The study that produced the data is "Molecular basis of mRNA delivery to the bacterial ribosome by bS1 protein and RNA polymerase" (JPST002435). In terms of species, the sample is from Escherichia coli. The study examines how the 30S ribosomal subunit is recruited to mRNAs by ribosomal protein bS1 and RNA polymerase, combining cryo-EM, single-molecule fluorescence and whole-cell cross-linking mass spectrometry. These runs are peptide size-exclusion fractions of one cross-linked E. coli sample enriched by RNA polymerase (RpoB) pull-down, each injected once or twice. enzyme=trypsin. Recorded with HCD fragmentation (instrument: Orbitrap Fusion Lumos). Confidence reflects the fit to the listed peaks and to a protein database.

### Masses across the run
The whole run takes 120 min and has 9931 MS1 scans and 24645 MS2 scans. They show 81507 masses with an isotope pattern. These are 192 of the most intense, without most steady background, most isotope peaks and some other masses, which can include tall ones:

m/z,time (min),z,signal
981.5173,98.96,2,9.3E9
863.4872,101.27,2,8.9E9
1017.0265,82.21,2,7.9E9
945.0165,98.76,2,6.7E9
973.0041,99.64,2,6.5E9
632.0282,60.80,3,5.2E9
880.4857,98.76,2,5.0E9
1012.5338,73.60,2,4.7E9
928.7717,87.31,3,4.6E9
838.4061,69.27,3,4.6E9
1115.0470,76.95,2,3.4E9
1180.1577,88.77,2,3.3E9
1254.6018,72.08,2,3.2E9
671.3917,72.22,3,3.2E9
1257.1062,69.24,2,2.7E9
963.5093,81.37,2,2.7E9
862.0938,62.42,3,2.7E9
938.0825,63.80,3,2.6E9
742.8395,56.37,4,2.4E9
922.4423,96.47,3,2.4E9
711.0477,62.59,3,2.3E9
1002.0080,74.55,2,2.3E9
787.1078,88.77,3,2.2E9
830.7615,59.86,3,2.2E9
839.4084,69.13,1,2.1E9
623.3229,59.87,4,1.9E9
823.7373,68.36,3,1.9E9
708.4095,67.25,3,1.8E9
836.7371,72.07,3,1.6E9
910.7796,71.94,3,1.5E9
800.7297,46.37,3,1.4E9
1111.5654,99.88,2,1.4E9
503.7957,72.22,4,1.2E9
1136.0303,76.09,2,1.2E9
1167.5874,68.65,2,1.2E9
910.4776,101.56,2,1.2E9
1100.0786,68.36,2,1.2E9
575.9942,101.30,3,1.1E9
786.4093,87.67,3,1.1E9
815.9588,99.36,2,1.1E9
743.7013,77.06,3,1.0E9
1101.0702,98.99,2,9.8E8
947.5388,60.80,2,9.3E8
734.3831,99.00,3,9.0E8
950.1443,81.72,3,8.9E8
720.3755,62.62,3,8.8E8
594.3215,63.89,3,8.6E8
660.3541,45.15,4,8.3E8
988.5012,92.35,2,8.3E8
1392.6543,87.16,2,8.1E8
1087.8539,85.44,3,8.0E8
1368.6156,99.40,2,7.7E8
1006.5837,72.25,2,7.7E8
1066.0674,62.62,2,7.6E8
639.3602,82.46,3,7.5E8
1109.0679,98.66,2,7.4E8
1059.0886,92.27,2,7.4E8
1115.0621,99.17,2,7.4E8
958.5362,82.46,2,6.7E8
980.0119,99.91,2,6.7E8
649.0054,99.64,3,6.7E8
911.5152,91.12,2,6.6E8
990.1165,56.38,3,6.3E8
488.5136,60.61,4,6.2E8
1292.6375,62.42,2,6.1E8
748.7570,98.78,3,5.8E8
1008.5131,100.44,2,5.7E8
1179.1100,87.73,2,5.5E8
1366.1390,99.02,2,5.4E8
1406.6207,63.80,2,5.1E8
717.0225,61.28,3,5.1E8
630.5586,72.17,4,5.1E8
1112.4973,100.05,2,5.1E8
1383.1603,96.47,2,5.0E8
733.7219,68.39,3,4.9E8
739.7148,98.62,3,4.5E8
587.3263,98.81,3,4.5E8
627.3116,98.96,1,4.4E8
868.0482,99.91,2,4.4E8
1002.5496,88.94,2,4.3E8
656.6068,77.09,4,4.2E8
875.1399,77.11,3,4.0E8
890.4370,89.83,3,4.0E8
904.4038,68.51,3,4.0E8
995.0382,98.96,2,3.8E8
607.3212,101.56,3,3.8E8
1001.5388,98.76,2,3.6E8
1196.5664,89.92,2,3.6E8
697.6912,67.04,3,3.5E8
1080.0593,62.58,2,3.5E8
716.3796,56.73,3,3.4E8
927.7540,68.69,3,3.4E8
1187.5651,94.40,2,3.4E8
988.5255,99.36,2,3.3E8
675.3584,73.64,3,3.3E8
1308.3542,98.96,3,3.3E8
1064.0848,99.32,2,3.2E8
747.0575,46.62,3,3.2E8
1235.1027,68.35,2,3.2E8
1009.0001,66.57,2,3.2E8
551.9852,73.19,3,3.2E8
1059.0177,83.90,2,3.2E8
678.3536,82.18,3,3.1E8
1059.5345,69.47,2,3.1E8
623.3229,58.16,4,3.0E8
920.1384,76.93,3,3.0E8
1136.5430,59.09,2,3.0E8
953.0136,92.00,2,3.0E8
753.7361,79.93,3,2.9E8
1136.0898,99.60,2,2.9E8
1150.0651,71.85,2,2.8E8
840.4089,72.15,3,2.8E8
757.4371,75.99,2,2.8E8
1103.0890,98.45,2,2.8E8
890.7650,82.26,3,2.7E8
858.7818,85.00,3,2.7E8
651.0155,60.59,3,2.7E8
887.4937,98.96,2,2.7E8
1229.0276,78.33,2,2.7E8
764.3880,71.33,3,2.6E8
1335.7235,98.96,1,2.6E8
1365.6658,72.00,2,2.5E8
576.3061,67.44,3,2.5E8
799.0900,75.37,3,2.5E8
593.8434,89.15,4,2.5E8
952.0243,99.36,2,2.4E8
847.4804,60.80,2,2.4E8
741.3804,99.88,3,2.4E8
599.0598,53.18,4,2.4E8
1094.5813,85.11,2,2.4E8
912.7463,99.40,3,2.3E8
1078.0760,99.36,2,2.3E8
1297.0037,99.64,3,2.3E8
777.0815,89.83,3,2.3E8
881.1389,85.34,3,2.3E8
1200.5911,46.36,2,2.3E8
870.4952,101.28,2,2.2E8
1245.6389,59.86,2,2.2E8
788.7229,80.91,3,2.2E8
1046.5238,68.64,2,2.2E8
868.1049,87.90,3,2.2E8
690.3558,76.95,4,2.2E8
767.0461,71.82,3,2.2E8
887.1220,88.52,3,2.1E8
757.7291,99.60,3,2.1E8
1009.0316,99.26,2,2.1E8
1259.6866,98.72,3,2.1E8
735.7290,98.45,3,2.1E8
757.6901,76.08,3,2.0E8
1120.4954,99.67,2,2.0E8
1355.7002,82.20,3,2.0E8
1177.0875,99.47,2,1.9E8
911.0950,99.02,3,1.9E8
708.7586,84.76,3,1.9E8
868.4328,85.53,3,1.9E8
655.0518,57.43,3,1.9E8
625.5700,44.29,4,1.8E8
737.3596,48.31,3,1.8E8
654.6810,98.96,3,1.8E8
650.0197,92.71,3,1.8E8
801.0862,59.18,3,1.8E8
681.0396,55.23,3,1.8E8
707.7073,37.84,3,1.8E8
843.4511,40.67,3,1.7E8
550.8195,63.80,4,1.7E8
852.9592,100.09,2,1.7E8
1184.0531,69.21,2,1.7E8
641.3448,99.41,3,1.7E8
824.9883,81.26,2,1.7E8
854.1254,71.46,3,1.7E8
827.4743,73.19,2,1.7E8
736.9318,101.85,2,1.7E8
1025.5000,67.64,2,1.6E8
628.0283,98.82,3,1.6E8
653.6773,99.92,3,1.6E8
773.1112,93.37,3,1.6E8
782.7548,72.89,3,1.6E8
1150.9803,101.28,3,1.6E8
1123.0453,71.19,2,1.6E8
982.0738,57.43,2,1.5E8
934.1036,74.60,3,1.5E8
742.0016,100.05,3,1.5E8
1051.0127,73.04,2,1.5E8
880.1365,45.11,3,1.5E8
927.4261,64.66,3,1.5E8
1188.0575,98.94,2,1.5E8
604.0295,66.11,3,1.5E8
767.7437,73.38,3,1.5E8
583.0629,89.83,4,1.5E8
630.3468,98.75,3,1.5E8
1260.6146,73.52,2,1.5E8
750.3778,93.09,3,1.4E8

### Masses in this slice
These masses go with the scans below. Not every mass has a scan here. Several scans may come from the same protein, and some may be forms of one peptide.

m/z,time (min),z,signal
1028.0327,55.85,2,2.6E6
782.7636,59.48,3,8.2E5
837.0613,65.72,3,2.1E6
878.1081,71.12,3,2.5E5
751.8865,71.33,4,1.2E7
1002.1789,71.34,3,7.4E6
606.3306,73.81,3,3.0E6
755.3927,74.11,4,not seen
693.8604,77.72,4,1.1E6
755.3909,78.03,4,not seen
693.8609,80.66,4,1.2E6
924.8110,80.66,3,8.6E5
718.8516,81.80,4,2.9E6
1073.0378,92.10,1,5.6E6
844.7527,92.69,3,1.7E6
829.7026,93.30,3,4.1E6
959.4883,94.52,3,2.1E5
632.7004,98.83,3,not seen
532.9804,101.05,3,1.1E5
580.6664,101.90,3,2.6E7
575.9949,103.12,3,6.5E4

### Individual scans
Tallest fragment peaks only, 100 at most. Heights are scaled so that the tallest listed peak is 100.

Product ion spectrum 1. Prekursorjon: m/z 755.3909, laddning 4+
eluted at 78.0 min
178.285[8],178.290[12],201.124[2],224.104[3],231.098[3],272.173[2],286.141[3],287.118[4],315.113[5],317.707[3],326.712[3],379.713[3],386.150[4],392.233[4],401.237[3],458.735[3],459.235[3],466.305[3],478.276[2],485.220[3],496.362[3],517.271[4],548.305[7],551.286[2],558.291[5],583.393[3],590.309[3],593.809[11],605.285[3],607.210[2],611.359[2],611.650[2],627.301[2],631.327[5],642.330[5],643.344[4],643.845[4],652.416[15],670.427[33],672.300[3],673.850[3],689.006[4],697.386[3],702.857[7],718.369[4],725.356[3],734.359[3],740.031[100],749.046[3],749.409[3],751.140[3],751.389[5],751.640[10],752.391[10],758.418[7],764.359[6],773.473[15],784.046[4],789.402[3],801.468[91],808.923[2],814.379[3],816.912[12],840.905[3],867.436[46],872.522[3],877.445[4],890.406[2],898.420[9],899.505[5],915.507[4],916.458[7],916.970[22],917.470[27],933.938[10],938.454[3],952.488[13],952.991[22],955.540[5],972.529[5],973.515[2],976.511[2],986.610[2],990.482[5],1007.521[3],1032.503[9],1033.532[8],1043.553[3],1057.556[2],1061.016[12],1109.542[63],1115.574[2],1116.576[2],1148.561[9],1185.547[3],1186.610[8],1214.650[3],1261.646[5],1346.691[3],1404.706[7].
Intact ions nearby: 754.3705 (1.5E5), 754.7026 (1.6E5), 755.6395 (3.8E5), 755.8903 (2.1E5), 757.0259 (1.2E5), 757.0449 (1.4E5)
Peak assignments: 627.301 = y5, 764.359 = y6, 877.445 = y7, 976.511 = y8, 1033.532 = y9, 517.271 = y9^2+, 1148.561 = y10, 1261.646 = y11, 631.327 = y11^2+, 1404.706 = y12, 702.857 = y12^2+, 752.391 = y13^2+, 816.912 = y14^2+, 867.436 = y15^2+, 916.970 = y16^2+, 611.650 = y16^3+, 952.488 = y17^2+, 1032.503 = y18^2+, 1061.016 = y19^2+, 1109.542 = y20^2+, 740.031 = y20^3+, 496.362 = b4, 583.393 = b5, 670.427 = b6, 801.468 = b7, 401.237 = b7^2+, 955.540 = b9, 478.276 = b9^2+, 1115.574 = b10, 558.291 = b10^2+, 1186.610 = b11, 593.809 = b11^2+, 643.344 = b12^2+, 652.416 = b6-H2O, 326.712 = b6-H2O^2+, 392.233 = b7-H2O^2+, 773.473 = a7, 751.140 = parent-NH3^4+, 201.124 = LS internal, 231.098 = TE internal, 286.141 = IDG internal, 315.113 = PGC(+57.02) internal, 386.150 = PGC(+57.02)A internal, 485.220 = PGC(+57.02)AV internal, 643.845 = b12^2+ isotope, 751.389 = parent-NH3^4+ isotope, 751.640 = parent-NH3^4+ 2nd isotope, 917.470 = y16^2+ isotope, 952.991 = y17^2+ isotope, 1116.576 = b10 isotope
Top candidate: RILLSSMPGC(+57.02)AVTEVE(+14.02)IDGVLHEYSTK
Probability correct: 90%
Alternative assignments: none

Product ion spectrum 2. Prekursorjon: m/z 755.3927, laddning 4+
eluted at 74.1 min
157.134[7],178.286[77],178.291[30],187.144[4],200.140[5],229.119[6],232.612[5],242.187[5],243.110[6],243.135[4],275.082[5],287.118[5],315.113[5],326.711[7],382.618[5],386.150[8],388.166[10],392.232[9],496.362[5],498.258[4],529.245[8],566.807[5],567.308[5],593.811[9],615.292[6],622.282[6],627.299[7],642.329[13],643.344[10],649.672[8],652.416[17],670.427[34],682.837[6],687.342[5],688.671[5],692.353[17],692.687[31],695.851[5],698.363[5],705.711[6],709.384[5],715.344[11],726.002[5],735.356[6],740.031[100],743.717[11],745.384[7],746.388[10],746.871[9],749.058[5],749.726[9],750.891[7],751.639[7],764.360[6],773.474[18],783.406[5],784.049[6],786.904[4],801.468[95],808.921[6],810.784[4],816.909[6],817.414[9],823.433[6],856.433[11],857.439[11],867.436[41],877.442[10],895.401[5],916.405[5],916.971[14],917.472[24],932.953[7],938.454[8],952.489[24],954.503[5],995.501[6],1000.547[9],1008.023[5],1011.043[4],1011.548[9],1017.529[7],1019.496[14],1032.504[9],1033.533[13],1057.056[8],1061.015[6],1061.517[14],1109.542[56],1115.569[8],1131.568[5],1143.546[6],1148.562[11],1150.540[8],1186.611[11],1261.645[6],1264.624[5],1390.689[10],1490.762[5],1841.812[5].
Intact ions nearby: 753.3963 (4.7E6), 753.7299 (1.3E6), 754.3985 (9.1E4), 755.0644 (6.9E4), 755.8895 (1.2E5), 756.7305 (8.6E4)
The same precursor as scan 1, but 4 min earlier. A modification may sit on another residue here, which would move the fragments between the two sites. Shared peaks include that scan's y14^2+, y15^2+, y16^2+, y17^2+, y18^2+, y19^2+, y20^2+ and y20^3+.
Peak assignments: 498.258 = y4, 627.299 = y5, 764.360 = y6, 877.442 = y7, 1033.533 = y9, 1148.562 = y10, 1261.645 = y11, 1390.689 = y12, 695.851 = y12^2+, 745.384 = y13^2+, 816.909 = y14^2+, 867.436 = y15^2+, 916.971 = y16^2+, 952.489 = y17^2+, 1032.504 = y18^2+, 688.671 = y18^3+, 1061.015 = y19^2+, 1109.542 = y20^2+, 740.031 = y20^3+, 496.362 = b4, 670.427 = b6, 801.468 = b7, 1115.569 = b10, 1186.611 = b11, 593.811 = b11^2+, 643.344 = b12^2+, 687.342 = y12-NH3^2+, 652.416 = b6-H2O, 326.711 = b6-H2O^2+, 392.232 = b7-H2O^2+, 773.474 = a7, 750.891 = parent-H2O^4+, 229.119 = VE internal, 243.135 = E(+14.02)V internal, 315.113 = PGC(+57.02) internal, 386.150 = PGC(+57.02)A internal, 388.166 = GC(+57.02)AV internal, 817.414 = y14^2+ isotope, 917.472 = y16^2+ isotope, 1061.517 = y19^2+ isotope
Top candidate: RILLSSMPGC(+57.02)AVTE(+14.02)VEIDGVLHEYSTK
Probability correct: 90%
Alternative assignments: none

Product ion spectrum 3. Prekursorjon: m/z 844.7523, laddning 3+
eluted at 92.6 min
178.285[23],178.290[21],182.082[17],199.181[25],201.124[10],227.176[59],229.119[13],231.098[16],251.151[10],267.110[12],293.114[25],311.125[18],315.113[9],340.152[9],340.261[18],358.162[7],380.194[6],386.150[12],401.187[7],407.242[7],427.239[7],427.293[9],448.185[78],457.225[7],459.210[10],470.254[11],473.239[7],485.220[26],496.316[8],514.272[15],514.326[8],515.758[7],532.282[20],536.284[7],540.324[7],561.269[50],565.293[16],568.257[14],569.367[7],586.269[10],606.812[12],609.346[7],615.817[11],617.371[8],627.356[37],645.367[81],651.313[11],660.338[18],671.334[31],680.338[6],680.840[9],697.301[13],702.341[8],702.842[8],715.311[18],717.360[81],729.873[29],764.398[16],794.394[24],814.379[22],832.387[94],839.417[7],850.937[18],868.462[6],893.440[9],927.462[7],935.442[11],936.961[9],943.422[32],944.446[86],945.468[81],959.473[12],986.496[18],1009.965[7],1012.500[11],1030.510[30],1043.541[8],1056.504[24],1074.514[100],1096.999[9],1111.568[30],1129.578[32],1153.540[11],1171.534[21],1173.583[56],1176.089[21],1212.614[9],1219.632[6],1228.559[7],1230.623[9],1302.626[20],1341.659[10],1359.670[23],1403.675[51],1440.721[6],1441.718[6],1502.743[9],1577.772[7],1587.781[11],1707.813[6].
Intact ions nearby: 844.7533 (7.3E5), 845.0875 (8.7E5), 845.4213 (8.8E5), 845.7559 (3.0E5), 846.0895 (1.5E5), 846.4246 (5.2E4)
Peak assignments: 182.082 = y1, 311.125 = y2, 448.185 = y3, 561.269 = y4, 660.338 = y5, 717.360 = y6, 832.387 = y7, 945.468 = y8, 473.239 = y8^2+, 1074.514 = y9, 1173.583 = y10, 1302.626 = y11, 1403.675 = y12, 702.341 = y12^2+, 1502.743 = y13, 944.446 = y17^2+, 1009.965 = y18^2+, 1096.999 = y20^2+, 1153.540 = y21^2+, 227.176 = b2, 340.261 = b3, 427.293 = b4, 514.326 = b5, 645.367 = b6, 959.473 = b9, 1030.510 = b10, 1129.578 = b11, 1230.623 = b12, 1359.670 = b13, 1587.781 = b15, 1111.568 = b21^2+, 1176.089 = b22^2+, 293.114 = y2-H2O, 814.379 = y7-H2O, 927.462 = y8-H2O, 1056.504 = y9-H2O, 935.442 = y17-H2O^2+, 496.316 = b5-H2O, 627.356 = b6-H2O, 1012.500 = b10-H2O, 1212.614 = b12-H2O, 1341.659 = b13-H2O, 1440.721 = b14-H2O, 199.181 = a2, 617.371 = a6, 201.124 = LS internal, 229.119 = EV internal, 231.098 = TE internal, 251.151 = LH internal, 267.110 = HE internal, 315.113 = PGC(+57.02) internal, 340.152 = EVE-H2O internal, 358.162 = EVE internal, 380.194 = LHE internal, 386.150 = PGC(+57.02)A internal, 407.242 = GVLH internal, 459.210 = TEVE internal, 485.220 = PGC(+57.02)AV internal, 586.269 = PGC(+57.02)AVT internal, 702.842 = y12^2+ isotope, 1441.718 = b14-H2O isotope
Top candidate: ILLSSMPGC(+57.02)AVTEVEIDGVLHEY
Probability correct: 99%
Alternative assignments: none

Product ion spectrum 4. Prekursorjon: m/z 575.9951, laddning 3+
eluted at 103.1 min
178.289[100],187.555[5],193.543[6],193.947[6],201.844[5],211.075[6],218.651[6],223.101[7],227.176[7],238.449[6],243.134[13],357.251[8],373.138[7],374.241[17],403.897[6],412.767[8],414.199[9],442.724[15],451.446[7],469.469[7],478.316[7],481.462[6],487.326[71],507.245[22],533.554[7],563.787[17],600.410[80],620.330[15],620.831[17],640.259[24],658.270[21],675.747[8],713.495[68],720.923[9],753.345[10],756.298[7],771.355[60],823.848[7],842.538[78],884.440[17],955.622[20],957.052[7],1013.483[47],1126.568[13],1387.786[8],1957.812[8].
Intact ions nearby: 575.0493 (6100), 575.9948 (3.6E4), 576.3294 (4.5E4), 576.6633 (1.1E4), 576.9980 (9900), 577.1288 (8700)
Peak assignments: 374.241 = y3, 487.326 = y4, 600.410 = y5, 713.495 = y6, 357.251 = y6^2+, 842.538 = y7, 955.622 = y8, 478.316 = y8^2+, 720.923 = y12^2+, 414.199 = b4, 658.270 = b6, 771.355 = b7, 884.440 = b8, 1013.483 = b9, 1126.568 = b10, 412.767 = y7-H2O^2+, 640.259 = b6-H2O, 753.345 = b7-H2O, 227.176 = IL internal, 243.134 = LE internal, 373.138 = QED internal
Top candidate: EGVQEDILEILLNLK
Probability correct: 99%
Alternative assignments: none

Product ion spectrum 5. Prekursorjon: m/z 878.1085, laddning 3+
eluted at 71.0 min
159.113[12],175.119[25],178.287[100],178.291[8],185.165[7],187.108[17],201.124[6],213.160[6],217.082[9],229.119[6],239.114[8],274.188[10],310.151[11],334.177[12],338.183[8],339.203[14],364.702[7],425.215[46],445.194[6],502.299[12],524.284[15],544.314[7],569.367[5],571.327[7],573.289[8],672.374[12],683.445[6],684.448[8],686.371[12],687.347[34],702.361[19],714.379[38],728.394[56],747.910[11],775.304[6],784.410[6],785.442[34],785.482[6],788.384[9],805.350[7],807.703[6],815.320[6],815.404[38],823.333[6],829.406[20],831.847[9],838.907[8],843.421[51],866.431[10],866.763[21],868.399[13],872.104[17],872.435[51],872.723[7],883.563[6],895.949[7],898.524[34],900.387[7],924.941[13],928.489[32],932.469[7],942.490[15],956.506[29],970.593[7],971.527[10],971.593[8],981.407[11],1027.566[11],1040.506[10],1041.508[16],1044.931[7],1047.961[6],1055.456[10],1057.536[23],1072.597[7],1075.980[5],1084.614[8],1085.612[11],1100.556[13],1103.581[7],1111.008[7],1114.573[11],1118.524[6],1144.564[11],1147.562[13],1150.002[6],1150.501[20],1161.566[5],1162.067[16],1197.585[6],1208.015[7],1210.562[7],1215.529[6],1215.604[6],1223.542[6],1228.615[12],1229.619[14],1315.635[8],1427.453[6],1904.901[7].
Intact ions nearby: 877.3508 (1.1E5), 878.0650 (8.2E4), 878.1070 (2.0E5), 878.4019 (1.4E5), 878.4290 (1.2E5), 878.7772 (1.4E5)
Peak assignments: 175.119 = y1, 502.299 = y4, 728.394 = y6, 364.702 = y6^2+, 843.421 = y7, 956.506 = y8, 1114.573 = y10, 1228.615 = y11, 217.082 = b2, 445.194 = b4, 573.289 = b5, 686.371 = b6, 785.442 = b7, 898.524 = b8, 1027.566 = b9, 788.384 = b14^2+, 838.907 = b15^2+, 872.104 = parent-H2O^3+, 872.435 = parent-NH3^3+, 1229.619 = y11 isotope
Top candidate: TDLDKLVIEM(+15.99)ETNGTIDPEE(+14.02)AIR
Probability correct: 85%
Alternative assignments: none

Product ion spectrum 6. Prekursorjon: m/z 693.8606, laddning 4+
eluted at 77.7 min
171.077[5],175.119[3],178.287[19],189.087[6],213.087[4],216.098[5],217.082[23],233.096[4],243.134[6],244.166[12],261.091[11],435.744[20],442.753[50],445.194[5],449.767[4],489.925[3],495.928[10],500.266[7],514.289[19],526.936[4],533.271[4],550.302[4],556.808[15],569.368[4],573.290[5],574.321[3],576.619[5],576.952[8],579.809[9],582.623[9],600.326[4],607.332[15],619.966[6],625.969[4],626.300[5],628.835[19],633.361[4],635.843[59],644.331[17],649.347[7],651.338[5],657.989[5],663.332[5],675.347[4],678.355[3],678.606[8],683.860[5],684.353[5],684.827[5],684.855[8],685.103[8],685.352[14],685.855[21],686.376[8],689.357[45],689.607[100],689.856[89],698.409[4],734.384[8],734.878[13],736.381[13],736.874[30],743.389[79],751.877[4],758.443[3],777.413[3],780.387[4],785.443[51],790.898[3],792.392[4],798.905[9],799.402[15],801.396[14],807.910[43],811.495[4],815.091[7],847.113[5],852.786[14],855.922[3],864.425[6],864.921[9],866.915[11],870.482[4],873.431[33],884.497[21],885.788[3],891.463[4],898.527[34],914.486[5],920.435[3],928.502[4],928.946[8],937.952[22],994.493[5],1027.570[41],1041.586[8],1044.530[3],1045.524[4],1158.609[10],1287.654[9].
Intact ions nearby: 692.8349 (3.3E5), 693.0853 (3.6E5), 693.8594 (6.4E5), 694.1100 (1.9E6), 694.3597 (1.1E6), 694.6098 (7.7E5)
Peak assignments: 175.119 = y1, 884.497 = y7, 442.753 = y7^2+, 500.266 = y8^2+, 556.808 = y9^2+, 607.332 = y10^2+, 635.843 = y11^2+, 743.389 = y13^2+, 495.928 = y13^3+, 807.910 = y14^2+, 873.431 = y15^2+, 582.623 = y15^3+, 937.952 = y16^2+, 994.493 = y17^2+, 663.332 = y17^3+, 815.091 = y21^3+, 852.786 = y22^3+, 217.082 = b2, 445.194 = b4, 573.290 = b5, 686.376 = b6, 785.443 = b7, 898.527 = b8, 449.767 = b8^2+, 1027.570 = b9, 514.289 = b9^2+, 1158.609 = b10, 579.809 = b10^2+, 1287.654 = b11, 644.331 = b11^2+, 751.877 = b13^2+, 780.387 = b14^2+, 683.860 = y12-H2O^2+, 684.353 = y12-NH3^2+, 734.384 = y13-H2O^2+, 734.878 = y13-NH3^2+, 798.905 = y14-H2O^2+, 799.402 = y14-NH3^2+, 864.425 = y15-H2O^2+, 864.921 = y15-NH3^2+, 928.946 = y16-H2O^2+, 685.855 = b12-H2O^2+, 189.087 = a2, 689.357 = parent-H2O^4+, 689.607 = parent-NH3^4+, 213.087 = DP internal, 216.098 = TN internal, 233.096 = EM-CO internal, 243.134 = IE internal, 261.091 = EM internal, 689.856 = parent-NH3^4+ isotope
Top candidate: TDLDKLVIEMETNGTIDPEE(+14.02)AIRR
Probability correct: 35%
Alternative assignments: TDLDKLVIEMETNGTIDPE(+14.02)EAIRR (35%); TDLDKLVIEMETNGTIDPEEAIR(+14.02)R (20%)
The fragments leave the site open.

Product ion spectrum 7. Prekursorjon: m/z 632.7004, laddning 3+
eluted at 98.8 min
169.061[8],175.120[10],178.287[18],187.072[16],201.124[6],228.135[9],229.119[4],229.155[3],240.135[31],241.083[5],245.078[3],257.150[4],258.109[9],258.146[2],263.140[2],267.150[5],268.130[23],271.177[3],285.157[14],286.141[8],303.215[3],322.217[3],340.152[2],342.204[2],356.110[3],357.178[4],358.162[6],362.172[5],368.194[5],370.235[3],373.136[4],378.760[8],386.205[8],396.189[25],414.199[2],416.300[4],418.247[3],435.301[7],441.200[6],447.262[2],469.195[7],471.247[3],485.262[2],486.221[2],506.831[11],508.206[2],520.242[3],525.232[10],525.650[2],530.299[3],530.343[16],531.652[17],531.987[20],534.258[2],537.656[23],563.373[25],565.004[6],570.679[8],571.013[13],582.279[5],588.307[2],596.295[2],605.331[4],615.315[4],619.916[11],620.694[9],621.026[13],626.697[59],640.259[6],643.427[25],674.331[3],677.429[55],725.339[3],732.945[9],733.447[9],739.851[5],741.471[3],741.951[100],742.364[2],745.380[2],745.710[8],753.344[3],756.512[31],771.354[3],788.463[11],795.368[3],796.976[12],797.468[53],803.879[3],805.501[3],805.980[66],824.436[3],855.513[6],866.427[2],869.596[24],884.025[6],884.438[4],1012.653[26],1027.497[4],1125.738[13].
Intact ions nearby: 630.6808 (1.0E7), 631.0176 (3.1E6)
Against scan 4, the neutral mass is about 170.12 Da heavier. The peaks in common include scan 4's b4, b7 and b8. Shifted by that mass, divided by the ion's charge: that scan's y7 to 1012.653 (y9 here), y8 to 1125.738 (y10 here), y8^2+ to 563.373 (y10^2+ here), y12^2+ to 805.980 (y14^2+ here).
Peak assignments: 1012.653 = y9, 506.831 = y9^2+, 1125.738 = y10, 563.373 = y10^2+, 619.916 = y11^2+, 677.429 = y12^2+, 741.951 = y13^2+, 805.980 = y14^2+, 537.656 = y14^3+, 855.513 = y15^2+, 570.679 = y15^3+, 884.025 = y16^2+, 187.072 = b2, 286.141 = b3, 414.199 = b4, 771.354 = b7, 884.438 = b8, 732.945 = y13-H2O^2+, 733.447 = y13-NH3^2+, 796.976 = y14-H2O^2+, 797.468 = y14-NH3^2+, 169.061 = b2-H2O, 268.130 = b3-H2O, 396.189 = b4-H2O, 525.232 = b5-H2O, 640.259 = b6-H2O, 753.344 = b7-H2O, 866.427 = b8-H2O, 258.146 = a3, 386.205 = a4, 626.697 = parent-H2O^3+, 201.124 = DI-CO internal, 228.135 = VQ internal, 229.119 = DI internal, 245.078 = ED internal, 258.109 = QE internal, 285.157 = GVQ internal, 340.152 = EDI-H2O internal, 342.204 = DIL internal, 357.178 = VQE internal, 358.162 = EDI internal, 373.136 = QED internal, 471.247 = EDIL internal, 486.221 = QEDI internal, 571.013 = y15^3+ isotope
Top candidate: EGVQEDILEILLNLKGL
Probability correct: 90%
Alternative assignments: none

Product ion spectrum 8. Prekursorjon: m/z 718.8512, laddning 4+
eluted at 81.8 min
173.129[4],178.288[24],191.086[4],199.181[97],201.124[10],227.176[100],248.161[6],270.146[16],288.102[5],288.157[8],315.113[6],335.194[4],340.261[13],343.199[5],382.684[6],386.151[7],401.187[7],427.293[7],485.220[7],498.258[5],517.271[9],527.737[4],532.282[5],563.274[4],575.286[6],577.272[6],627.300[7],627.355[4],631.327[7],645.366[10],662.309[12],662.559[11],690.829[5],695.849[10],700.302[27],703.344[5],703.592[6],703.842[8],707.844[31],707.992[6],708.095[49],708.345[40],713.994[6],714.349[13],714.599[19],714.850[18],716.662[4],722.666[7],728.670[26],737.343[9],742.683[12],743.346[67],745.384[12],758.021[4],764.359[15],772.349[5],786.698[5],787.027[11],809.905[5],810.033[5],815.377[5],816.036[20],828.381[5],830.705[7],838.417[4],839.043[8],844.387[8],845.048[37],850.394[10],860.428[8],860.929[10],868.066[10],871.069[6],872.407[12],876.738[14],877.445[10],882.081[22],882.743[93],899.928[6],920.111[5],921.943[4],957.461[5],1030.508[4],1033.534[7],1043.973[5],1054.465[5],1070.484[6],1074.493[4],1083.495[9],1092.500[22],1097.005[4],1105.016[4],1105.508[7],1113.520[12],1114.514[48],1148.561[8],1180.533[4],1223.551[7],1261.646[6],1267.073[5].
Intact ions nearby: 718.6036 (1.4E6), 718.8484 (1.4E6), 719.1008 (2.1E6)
Compared with scan 3, the neutral mass is about 340.14 Da heavier. The peaks in common include that scan's b2, b3, b4, b6 and b10. Shifted by that mass, divided by the ion's charge: that scan's y12^2+ to 872.407 (y15^2+ here), y17^2+ to 1114.514 (y20^2+ here), y20^2+ to 1267.073 (y23^2+ here).
Peak assignments: 248.161 = y2, 335.194 = y3, 498.258 = y4, 627.300 = y5, 764.359 = y6, 382.684 = y6^2+, 877.445 = y7, 1033.534 = y9, 517.271 = y9^2+, 1148.561 = y10, 1261.646 = y11, 631.327 = y11^2+, 695.849 = y12^2+, 745.384 = y13^2+, 872.407 = y15^2+, 921.943 = y16^2+, 957.461 = y17^2+, 1114.514 = y20^2+, 743.346 = y20^3+, 787.027 = y21^3+, 1223.551 = y22^2+, 816.036 = y22^3+, 1267.073 = y23^2+, 845.048 = y23^3+, 882.743 = y24^3+, 662.309 = y24^4+, 227.176 = b2, 340.261 = b3, 427.293 = b4, 645.366 = b6, 1030.508 = b10, 1105.508 = y20-H2O^2+, 627.355 = b6-H2O, 199.181 = a2, 714.349 = parent-H2O^4+, 714.599 = parent-NH3^4+, 173.129 = LS-CO internal, 201.124 = LS internal, 270.146 = LSS-H2O internal, 288.157 = LSS internal, 315.113 = PGC(+57.02) internal, 386.151 = PGC(+57.02)A internal, 485.220 = PGC(+57.02)AV internal, 662.559 = y24^4+ isotope, 714.850 = parent-NH3^4+ isotope
Top candidate: ILLSSMPGC(+57.02)AVTEVEIDGVLHEYSTK and an aluminium ion in place of three protons (+23.958 Da), position not fixed by the fragments
Probability correct: 90%
Alternative assignments: none

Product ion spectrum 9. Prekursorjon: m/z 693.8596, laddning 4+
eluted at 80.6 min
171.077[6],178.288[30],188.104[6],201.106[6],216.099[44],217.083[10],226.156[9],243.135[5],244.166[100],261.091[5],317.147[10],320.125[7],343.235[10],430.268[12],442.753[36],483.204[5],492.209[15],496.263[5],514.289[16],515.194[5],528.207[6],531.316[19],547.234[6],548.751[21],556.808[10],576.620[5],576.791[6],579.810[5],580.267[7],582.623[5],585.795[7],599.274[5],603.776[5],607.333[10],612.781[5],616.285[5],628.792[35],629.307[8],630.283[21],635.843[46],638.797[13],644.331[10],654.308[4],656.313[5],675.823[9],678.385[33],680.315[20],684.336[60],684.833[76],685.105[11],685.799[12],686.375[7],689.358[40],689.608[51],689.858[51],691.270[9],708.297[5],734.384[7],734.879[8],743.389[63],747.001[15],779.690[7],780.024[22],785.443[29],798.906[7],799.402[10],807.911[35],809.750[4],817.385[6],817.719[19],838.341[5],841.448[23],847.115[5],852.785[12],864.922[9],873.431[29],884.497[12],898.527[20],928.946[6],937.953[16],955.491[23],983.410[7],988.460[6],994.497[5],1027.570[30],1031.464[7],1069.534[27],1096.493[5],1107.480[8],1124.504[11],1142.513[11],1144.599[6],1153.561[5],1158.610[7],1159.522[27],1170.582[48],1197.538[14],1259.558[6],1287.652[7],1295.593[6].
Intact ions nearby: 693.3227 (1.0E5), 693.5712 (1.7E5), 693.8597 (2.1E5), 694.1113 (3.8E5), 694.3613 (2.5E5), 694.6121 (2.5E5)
Peak assignments: 884.497 = y7, 442.753 = y7^2+, 556.808 = y9^2+, 607.333 = y10^2+, 635.843 = y11^2+, 743.389 = y13^2+, 807.911 = y14^2+, 873.431 = y15^2+, 582.623 = y15^3+, 937.953 = y16^2+, 994.497 = y17^2+, 852.785 = y22^3+, 217.083 = b2, 686.375 = b6, 785.443 = b7, 898.527 = b8, 1027.570 = b9, 514.289 = b9^2+, 1158.610 = b10, 579.810 = b10^2+, 1287.652 = b11, 644.331 = b11^2+, 734.384 = y13-H2O^2+, 734.879 = y13-NH3^2+, 798.906 = y14-H2O^2+, 799.402 = y14-NH3^2+, 864.922 = y15-NH3^2+, 928.946 = y16-H2O^2+, 689.358 = parent-H2O^4+, 689.608 = parent-NH3^4+, 689.858 = parent-NH3^4+ isotope
Top candidate: TDLDKLVIEMETNGTIDPE(+14.02)EAIRR
Probability correct: 15%
Alternative assignments: TDLDKLVIEMETNGTIDPEE(+14.02)AIRR (15%); TDLDKLVIEMETNGTIDPEEAIR(+14.02)R (10%)
The fragments leave the site open.

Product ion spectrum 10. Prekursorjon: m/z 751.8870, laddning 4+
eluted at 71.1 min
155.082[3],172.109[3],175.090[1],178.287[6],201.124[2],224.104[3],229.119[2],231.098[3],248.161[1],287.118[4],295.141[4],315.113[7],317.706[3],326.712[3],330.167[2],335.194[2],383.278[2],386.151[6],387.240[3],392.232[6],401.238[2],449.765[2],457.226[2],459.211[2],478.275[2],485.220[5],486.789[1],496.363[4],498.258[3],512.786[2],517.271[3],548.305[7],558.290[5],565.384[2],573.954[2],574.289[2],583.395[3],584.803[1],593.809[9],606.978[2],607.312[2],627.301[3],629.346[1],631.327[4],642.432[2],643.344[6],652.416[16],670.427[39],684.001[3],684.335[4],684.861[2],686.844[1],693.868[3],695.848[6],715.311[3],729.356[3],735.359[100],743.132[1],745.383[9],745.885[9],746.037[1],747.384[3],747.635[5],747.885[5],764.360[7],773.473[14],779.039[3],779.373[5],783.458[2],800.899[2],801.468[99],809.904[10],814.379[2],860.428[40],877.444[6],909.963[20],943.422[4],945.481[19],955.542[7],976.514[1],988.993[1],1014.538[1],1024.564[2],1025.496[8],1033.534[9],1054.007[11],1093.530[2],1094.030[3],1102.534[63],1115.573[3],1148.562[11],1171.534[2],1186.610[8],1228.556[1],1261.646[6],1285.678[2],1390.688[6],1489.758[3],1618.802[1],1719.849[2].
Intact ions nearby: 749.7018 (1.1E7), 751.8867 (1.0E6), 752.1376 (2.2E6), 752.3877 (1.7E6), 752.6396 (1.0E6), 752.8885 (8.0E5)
Relative to scan 1, the neutral mass is about 14.02 Da lighter. Shared peaks include scan 1's y6, y7, y8, y9, y9^2+, y10, y11 and y11^2+. Shifted by that mass, divided by the ion's charge: scan 1's y12 to 1390.688, y12^2+ to 695.848, y13^2+ to 745.383, y14^2+ to 809.904, y15^2+ to 860.428.
Peak assignments: 248.161 = y2, 335.194 = y3, 498.258 = y4, 627.301 = y5, 764.360 = y6, 877.444 = y7, 976.514 = y8, 1033.534 = y9, 517.271 = y9^2+, 1148.562 = y10, 1261.646 = y11, 631.327 = y11^2+, 1390.688 = y12, 695.848 = y12^2+, 1489.758 = y13, 745.383 = y13^2+, 1618.802 = y14, 809.904 = y14^2+, 1719.849 = y15, 860.428 = y15^2+, 573.954 = y15^3+, 909.963 = y16^2+, 606.978 = y16^3+, 945.481 = y17^2+, 1025.496 = y18^2+, 684.001 = y18^3+, 1054.007 = y19^2+, 1102.534 = y20^2+, 735.359 = y20^3+, 779.039 = y21^3+, 383.278 = b3, 496.363 = b4, 583.395 = b5, 670.427 = b6, 801.468 = b7, 401.238 = b7^2+, 449.765 = b8^2+, 955.542 = b9, 478.275 = b9^2+, 1115.573 = b10, 558.290 = b10^2+, 1186.610 = b11, 593.809 = b11^2+, 1285.678 = b12, 643.344 = b12^2+, 693.868 = b13^2+, 686.844 = y12-H2O^2+, 800.899 = y14-H2O^2+, 1093.530 = y20-H2O^2+, 1094.030 = y20-NH3^2+, 565.384 = b5-H2O, 652.416 = b6-H2O, 326.712 = b6-H2O^2+, 783.458 = b7-H2O, 392.232 = b7-H2O^2+, 584.803 = b11-H2O^2+, 684.861 = b13-H2O^2+, 642.432 = a6, 773.473 = a7, 747.384 = parent-H2O^4+, 747.635 = parent-NH3^4+, 155.082 = PG internal, 201.124 = LS internal, 229.119 = EV internal, 231.098 = TE internal, 315.113 = PGC(+57.02) internal, 330.167 = VTE internal, 386.151 = PGC(+57.02)A internal, 459.211 = TEVE internal, 485.220 = PGC(+57.02)AV internal, 574.289 = y15^3+ isotope, 607.312 = y16^3+ isotope, 684.335 = y18^3+ isotope, 745.885 = y13^2+ isotope, 747.885 = parent-NH3^4+ isotope, 779.373 = y21^3+ isotope
Top candidate: RILLSSMPGC(+57.02)AVTEVEIDGVLHEYSTK
Probability correct: 99%
Alternative assignments: none

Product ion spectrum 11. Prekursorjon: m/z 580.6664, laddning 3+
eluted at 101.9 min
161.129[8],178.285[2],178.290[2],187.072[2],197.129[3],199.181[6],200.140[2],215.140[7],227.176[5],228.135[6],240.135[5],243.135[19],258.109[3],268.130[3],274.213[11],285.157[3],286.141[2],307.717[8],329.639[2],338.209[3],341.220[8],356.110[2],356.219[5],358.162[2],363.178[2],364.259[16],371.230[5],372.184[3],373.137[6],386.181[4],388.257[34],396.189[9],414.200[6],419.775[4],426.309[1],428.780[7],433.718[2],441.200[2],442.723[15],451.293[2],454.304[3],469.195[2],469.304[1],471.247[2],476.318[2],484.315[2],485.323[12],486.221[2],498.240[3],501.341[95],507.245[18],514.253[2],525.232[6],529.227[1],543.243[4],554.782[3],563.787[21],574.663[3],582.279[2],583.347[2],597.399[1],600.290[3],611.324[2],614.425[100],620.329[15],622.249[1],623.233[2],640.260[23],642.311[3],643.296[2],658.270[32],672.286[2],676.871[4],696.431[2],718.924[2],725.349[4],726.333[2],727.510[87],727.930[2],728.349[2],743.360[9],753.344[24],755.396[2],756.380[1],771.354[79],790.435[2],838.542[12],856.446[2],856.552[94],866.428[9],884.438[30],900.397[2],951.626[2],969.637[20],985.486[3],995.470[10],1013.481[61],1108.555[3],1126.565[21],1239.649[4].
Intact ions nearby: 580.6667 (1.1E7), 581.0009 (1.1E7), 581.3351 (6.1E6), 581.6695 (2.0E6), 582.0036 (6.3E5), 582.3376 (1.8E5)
Peak assignments: none made
Top candidate: not identified

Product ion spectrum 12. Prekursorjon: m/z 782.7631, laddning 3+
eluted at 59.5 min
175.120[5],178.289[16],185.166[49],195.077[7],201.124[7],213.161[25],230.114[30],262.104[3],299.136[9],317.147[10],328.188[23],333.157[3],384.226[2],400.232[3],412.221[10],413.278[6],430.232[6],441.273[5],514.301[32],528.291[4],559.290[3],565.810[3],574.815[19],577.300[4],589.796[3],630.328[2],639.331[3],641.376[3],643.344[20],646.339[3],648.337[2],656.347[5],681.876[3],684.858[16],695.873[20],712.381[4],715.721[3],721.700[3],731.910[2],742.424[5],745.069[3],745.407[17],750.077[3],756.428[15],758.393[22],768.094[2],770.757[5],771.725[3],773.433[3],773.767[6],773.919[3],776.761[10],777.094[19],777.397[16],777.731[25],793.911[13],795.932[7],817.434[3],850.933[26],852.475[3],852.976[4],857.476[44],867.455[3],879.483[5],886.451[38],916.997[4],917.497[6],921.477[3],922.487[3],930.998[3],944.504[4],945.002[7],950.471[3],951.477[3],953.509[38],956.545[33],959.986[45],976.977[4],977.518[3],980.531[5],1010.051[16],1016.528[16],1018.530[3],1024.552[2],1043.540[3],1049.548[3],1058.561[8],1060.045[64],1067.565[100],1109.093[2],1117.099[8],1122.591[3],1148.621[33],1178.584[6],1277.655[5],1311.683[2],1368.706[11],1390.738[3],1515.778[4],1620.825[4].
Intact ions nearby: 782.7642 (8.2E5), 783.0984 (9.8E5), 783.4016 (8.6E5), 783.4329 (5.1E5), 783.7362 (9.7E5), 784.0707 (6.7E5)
Peak assignments: 175.120 = y1, 514.301 = y4, 643.344 = y5, 756.428 = y6, 857.476 = y7, 956.545 = y8, 731.910 = y13^2+, 953.509 = y17^2+, 1010.051 = y18^2+, 1067.565 = y19^2+, 1117.099 = y20^2+, 745.069 = y20^3+, 213.161 = b2, 328.188 = b3, 441.273 = b4, 1390.738 = b13, 695.873 = b13^2+, 745.407 = b14^2+, 795.932 = b15^2+, 852.475 = b16^2+, 916.997 = b17^2+, 944.504 = y17-H2O^2+, 945.002 = y17-NH3^2+, 1058.561 = y19-H2O^2+, 867.455 = b8-NH3, 185.166 = a2, 413.278 = a4, 776.761 = parent-H2O^3+, 777.094 = parent-NH3^3+, 201.124 = VT internal, 852.976 = b16^2+ isotope, 917.497 = b17^2+ isotope
Top candidate: LVDIEQVSST(-18.01)HAKVTLEPLER
Probability correct: 85%
Alternative assignments: none

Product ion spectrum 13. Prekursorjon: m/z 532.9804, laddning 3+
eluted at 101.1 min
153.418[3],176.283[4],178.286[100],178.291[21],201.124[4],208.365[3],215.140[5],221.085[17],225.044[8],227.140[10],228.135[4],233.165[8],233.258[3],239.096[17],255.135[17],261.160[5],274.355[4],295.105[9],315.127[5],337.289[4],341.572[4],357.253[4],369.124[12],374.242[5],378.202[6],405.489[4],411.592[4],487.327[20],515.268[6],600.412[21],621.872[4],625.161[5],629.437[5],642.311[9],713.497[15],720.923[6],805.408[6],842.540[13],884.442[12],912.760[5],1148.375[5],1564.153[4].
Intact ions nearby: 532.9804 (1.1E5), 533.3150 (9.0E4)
Against scan 4, this peptide measures about 129.04 Da lighter. Shared peaks include scan 4's y3, y4, y5, y6, y6^2+, y7 and y12^2+. Shifted by that mass: that scan's b7 to 642.311 (b6 here), b9 to 884.442 (b8 here).
Peak assignments: 374.242 = y3, 487.327 = y4, 600.412 = y5, 713.497 = y6, 357.253 = y6^2+, 842.540 = y7, 720.923 = y12^2+, 642.311 = b6, 884.442 = b8
Top candidate: GVQEDILEILLNLK
Probability correct: 99%
Alternative assignments: none

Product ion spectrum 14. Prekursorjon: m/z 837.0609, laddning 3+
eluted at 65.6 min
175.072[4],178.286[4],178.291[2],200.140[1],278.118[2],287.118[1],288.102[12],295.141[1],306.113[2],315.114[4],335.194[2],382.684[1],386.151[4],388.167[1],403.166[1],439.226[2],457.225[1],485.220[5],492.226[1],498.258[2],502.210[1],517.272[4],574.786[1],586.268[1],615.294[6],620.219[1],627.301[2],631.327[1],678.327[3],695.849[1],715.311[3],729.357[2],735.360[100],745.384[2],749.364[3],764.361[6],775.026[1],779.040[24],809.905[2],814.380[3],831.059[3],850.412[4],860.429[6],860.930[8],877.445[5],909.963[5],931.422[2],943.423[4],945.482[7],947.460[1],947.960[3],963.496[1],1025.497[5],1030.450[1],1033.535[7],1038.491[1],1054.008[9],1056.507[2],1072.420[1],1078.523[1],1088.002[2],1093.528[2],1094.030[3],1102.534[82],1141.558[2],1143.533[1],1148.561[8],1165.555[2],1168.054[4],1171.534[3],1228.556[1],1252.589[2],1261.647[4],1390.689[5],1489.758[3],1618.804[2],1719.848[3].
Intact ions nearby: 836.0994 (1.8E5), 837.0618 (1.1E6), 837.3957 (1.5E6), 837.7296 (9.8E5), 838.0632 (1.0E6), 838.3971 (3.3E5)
Relative to scan 10, this peptide measures about 495.36 Da lighter. Shared peaks include scan 10's y15^2+, y16^2+, y17^2+, y18^2+, y19^2+, y20^2+, y20^3+ and y21^3+. Moved by the same mass: that scan's b6 to 175.072 (b2 here), b7 to 306.113 (b3 here), b10 to 620.219 (b6 here).
Peak assignments: 335.194 = y3, 498.258 = y4, 627.301 = y5, 764.361 = y6, 382.684 = y6^2+, 877.445 = y7, 439.226 = y7^2+, 1033.535 = y9, 517.272 = y9^2+, 1148.561 = y10, 574.786 = y10^2+, 1261.647 = y11, 631.327 = y11^2+, 1390.689 = y12, 695.849 = y12^2+, 1489.758 = y13, 745.384 = y13^2+, 1618.804 = y14, 809.905 = y14^2+, 1719.848 = y15, 860.429 = y15^2+, 909.963 = y16^2+, 945.482 = y17^2+, 1025.497 = y18^2+, 1054.008 = y19^2+, 1102.534 = y20^2+, 735.360 = y20^3+, 1168.054 = y21^2+, 779.040 = y21^3+, 175.072 = b2, 306.113 = b3, 403.166 = b4, 620.219 = b6, 1088.002 = b20^2+, 1093.528 = y20-H2O^2+, 1094.030 = y20-NH3^2+, 288.102 = b3-H2O, 278.118 = a3, 831.059 = parent-H2O^3+, 315.114 = PGC(+57.02) internal, 386.151 = PGC(+57.02)A internal, 388.167 = GC(+57.02)AV internal, 485.220 = PGC(+57.02)AV internal, 586.268 = PGC(+57.02)AVT internal, 860.930 = y15^2+ isotope
Top candidate: SSMPGC(+57.02)AVTEVEIDGVLHEYSTK
Probability correct: 99%
Alternative assignments: none

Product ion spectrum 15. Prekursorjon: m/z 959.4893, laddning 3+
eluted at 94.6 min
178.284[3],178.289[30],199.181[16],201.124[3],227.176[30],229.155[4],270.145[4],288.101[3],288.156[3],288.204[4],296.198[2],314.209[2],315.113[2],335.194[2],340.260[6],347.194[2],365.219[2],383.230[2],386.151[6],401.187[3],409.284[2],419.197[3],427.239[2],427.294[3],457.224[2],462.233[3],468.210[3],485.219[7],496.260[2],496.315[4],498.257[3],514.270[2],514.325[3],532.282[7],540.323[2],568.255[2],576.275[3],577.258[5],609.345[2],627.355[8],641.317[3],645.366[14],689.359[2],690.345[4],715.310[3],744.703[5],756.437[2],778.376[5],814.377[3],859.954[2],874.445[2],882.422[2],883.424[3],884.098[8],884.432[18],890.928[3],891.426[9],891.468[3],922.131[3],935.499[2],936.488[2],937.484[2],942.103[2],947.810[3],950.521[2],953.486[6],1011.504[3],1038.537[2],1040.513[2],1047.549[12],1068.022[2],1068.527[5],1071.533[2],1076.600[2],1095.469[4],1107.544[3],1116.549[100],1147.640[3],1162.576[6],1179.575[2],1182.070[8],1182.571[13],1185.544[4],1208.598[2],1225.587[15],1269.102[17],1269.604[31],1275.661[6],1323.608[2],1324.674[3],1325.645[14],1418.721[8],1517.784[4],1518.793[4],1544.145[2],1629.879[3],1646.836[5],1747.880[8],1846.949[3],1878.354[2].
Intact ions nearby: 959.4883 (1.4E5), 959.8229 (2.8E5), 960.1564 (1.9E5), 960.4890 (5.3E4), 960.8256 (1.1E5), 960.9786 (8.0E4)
Relative to scan 8, this peptide measures about 4.07 Da heavier. Shared peaks include scan 8's b2, b3, b4, b6, y3 and y4. Moved by the same mass, divided by the ion's charge: scan 8's y15^2+ to 874.445, y20^2+ to 1116.549, y22^2+ to 1225.587, y23^2+ to 1269.102, y24^3+ to 884.098.
Peak assignments: 335.194 = y3, 498.257 = y4, 641.317 = y5, 778.376 = y6, 891.468 = y7, 1047.549 = y9, 1162.576 = y10, 1275.661 = y11, 1418.721 = y12, 1517.784 = y13, 1646.836 = y14, 1747.880 = y15, 874.445 = y15^2+, 1846.949 = y16, 1068.022 = y19^2+, 1116.549 = y20^2+, 1182.070 = y21^2+, 1225.587 = y22^2+, 1269.102 = y23^2+, 1325.645 = y24^2+, 884.098 = y24^3+, 227.176 = b2, 340.260 = b3, 427.294 = b4, 514.325 = b5, 645.366 = b6, 1107.544 = y20-H2O^2+, 409.284 = b4-H2O, 496.315 = b5-H2O, 627.355 = b6-H2O, 199.181 = a2, 953.486 = parent-H2O^3+, 201.124 = LS internal, 270.145 = LSS-H2O internal, 288.156 = LSS internal, 296.198 = LLS-H2O internal, 314.209 = LLS internal, 315.113 = PGC(+57.02) internal, 386.151 = PGC(+57.02)A internal, 419.197 = LSSM internal, 485.219 = PGC(+57.02)AV internal, 884.432 = y24^3+ isotope, 1182.571 = y21^2+ isotope, 1269.604 = y23^2+ isotope, 1518.793 = y13 isotope
Top candidate: ILLSSMPGC(+57.02)AVTEVE(+14.02)IDGVLHE(+14.02)YSTK
Probability correct: 90%
Alternative assignments: none

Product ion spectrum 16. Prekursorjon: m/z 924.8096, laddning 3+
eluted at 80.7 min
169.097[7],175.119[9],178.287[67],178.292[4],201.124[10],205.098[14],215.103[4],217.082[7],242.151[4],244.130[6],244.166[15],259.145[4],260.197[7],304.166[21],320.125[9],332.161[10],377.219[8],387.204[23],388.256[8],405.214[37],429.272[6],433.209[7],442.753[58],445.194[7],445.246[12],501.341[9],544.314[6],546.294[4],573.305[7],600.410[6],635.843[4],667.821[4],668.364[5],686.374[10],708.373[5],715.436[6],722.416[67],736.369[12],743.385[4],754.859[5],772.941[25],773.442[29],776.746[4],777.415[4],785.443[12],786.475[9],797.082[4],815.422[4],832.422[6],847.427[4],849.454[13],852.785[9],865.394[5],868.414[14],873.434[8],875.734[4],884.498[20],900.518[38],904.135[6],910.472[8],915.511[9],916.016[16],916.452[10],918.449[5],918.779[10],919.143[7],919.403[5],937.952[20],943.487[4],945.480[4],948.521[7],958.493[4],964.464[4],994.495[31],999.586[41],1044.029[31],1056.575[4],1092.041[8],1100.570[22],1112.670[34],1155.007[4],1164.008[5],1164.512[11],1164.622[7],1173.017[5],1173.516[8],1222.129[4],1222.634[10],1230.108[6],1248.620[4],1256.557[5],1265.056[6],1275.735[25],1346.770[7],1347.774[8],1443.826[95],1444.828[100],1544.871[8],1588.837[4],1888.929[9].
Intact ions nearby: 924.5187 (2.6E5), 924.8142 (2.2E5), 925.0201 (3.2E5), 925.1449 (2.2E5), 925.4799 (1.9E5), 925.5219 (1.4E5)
Peak assignments: 175.119 = y1, 884.498 = y7, 442.753 = y7^2+, 635.843 = y11^2+, 743.385 = y13^2+, 873.434 = y15^2+, 937.952 = y16^2+, 994.495 = y17^2+, 1044.029 = y18^2+, 1100.570 = y19^2+, 1164.622 = y20^2+, 1222.129 = y21^2+, 852.785 = y22^3+, 217.082 = b2, 445.194 = b4, 686.374 = b6, 785.443 = b7, 1888.929 = b17, 668.364 = b6-H2O, 919.143 = parent-NH3^3+, 1222.634 = y21^2+ isotope
Top candidate: TDLDKLVIEMETNGTIDPE(+14.02)EAIRR
Probability correct: 35%
Alternative assignments: TDLDKLVIEMETNGTIDPEE(+14.02)AIRR (35%); TDLDKLVIEMETNGTIDPEEAIR(+14.02)R (20%)
The fragments leave the site open.

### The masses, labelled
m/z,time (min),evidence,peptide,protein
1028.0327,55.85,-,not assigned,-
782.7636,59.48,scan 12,LVDIEQVSST(-18.01)HAKVTLEPLER,rpoA
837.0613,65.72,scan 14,SSMPGC(+57.02)AVTEVEIDGVLHEYSTK,rpoA
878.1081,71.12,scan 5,TDLDKLVIEM(+15.99)ETNGTIDPEE(+14.02)AIR,rpoA
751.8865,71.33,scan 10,RILLSSMPGC(+57.02)AVTEVEIDGVLHEYSTK,rpoA
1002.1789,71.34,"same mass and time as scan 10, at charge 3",RILLSSMPGC(+57.02)AVTEVEIDGVLHEYSTK,rpoA
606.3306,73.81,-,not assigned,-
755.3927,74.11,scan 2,RILLSSMPGC(+57.02)AVTE(+14.02)VEIDGVLHEYSTK,rpoA
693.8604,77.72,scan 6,TDLDKLVIEMETNGTIDPEE(+14.02)AIRR (site uncertain),rpoA
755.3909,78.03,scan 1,RILLSSMPGC(+57.02)AVTEVE(+14.02)IDGVLHEYSTK,rpoA
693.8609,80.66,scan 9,TDLDKLVIEMETNGTIDPE(+14.02)EAIRR (only a guess),"rpoA, if the peptide is right"
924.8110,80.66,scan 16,TDLDKLVIEMETNGTIDPE(+14.02)EAIRR (site uncertain),rpoA
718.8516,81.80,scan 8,"ILLSSMPGC(+57.02)AVTEVEIDGVLHEYSTK plus an aluminium ion in place of three protons (+23.958 Da), site not determined",rpoA
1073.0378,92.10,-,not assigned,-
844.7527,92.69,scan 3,ILLSSMPGC(+57.02)AVTEVEIDGVLHEY,rpoA
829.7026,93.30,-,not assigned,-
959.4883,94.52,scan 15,ILLSSMPGC(+57.02)AVTEVE(+14.02)IDGVLHE(+14.02)YSTK,rpoA
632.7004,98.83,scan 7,EGVQEDILEILLNLKGL,rpoA
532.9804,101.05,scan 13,GVQEDILEILLNLK,rpoA
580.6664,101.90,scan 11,not assigned,-
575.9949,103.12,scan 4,EGVQEDILEILLNLK,rpoA

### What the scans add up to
- Scans 1, 2, 3, 4, 5, 6, 7, 8, 10, 12, 13, 14, 15 and 16: 10 peptides of DNA-directed RNA polymerase subunit alpha (rpoA, P0A7Z6). These scans cover residues 13-33, 45-88 and 196-219 of its 329 residues. Scan 9 may belong here too.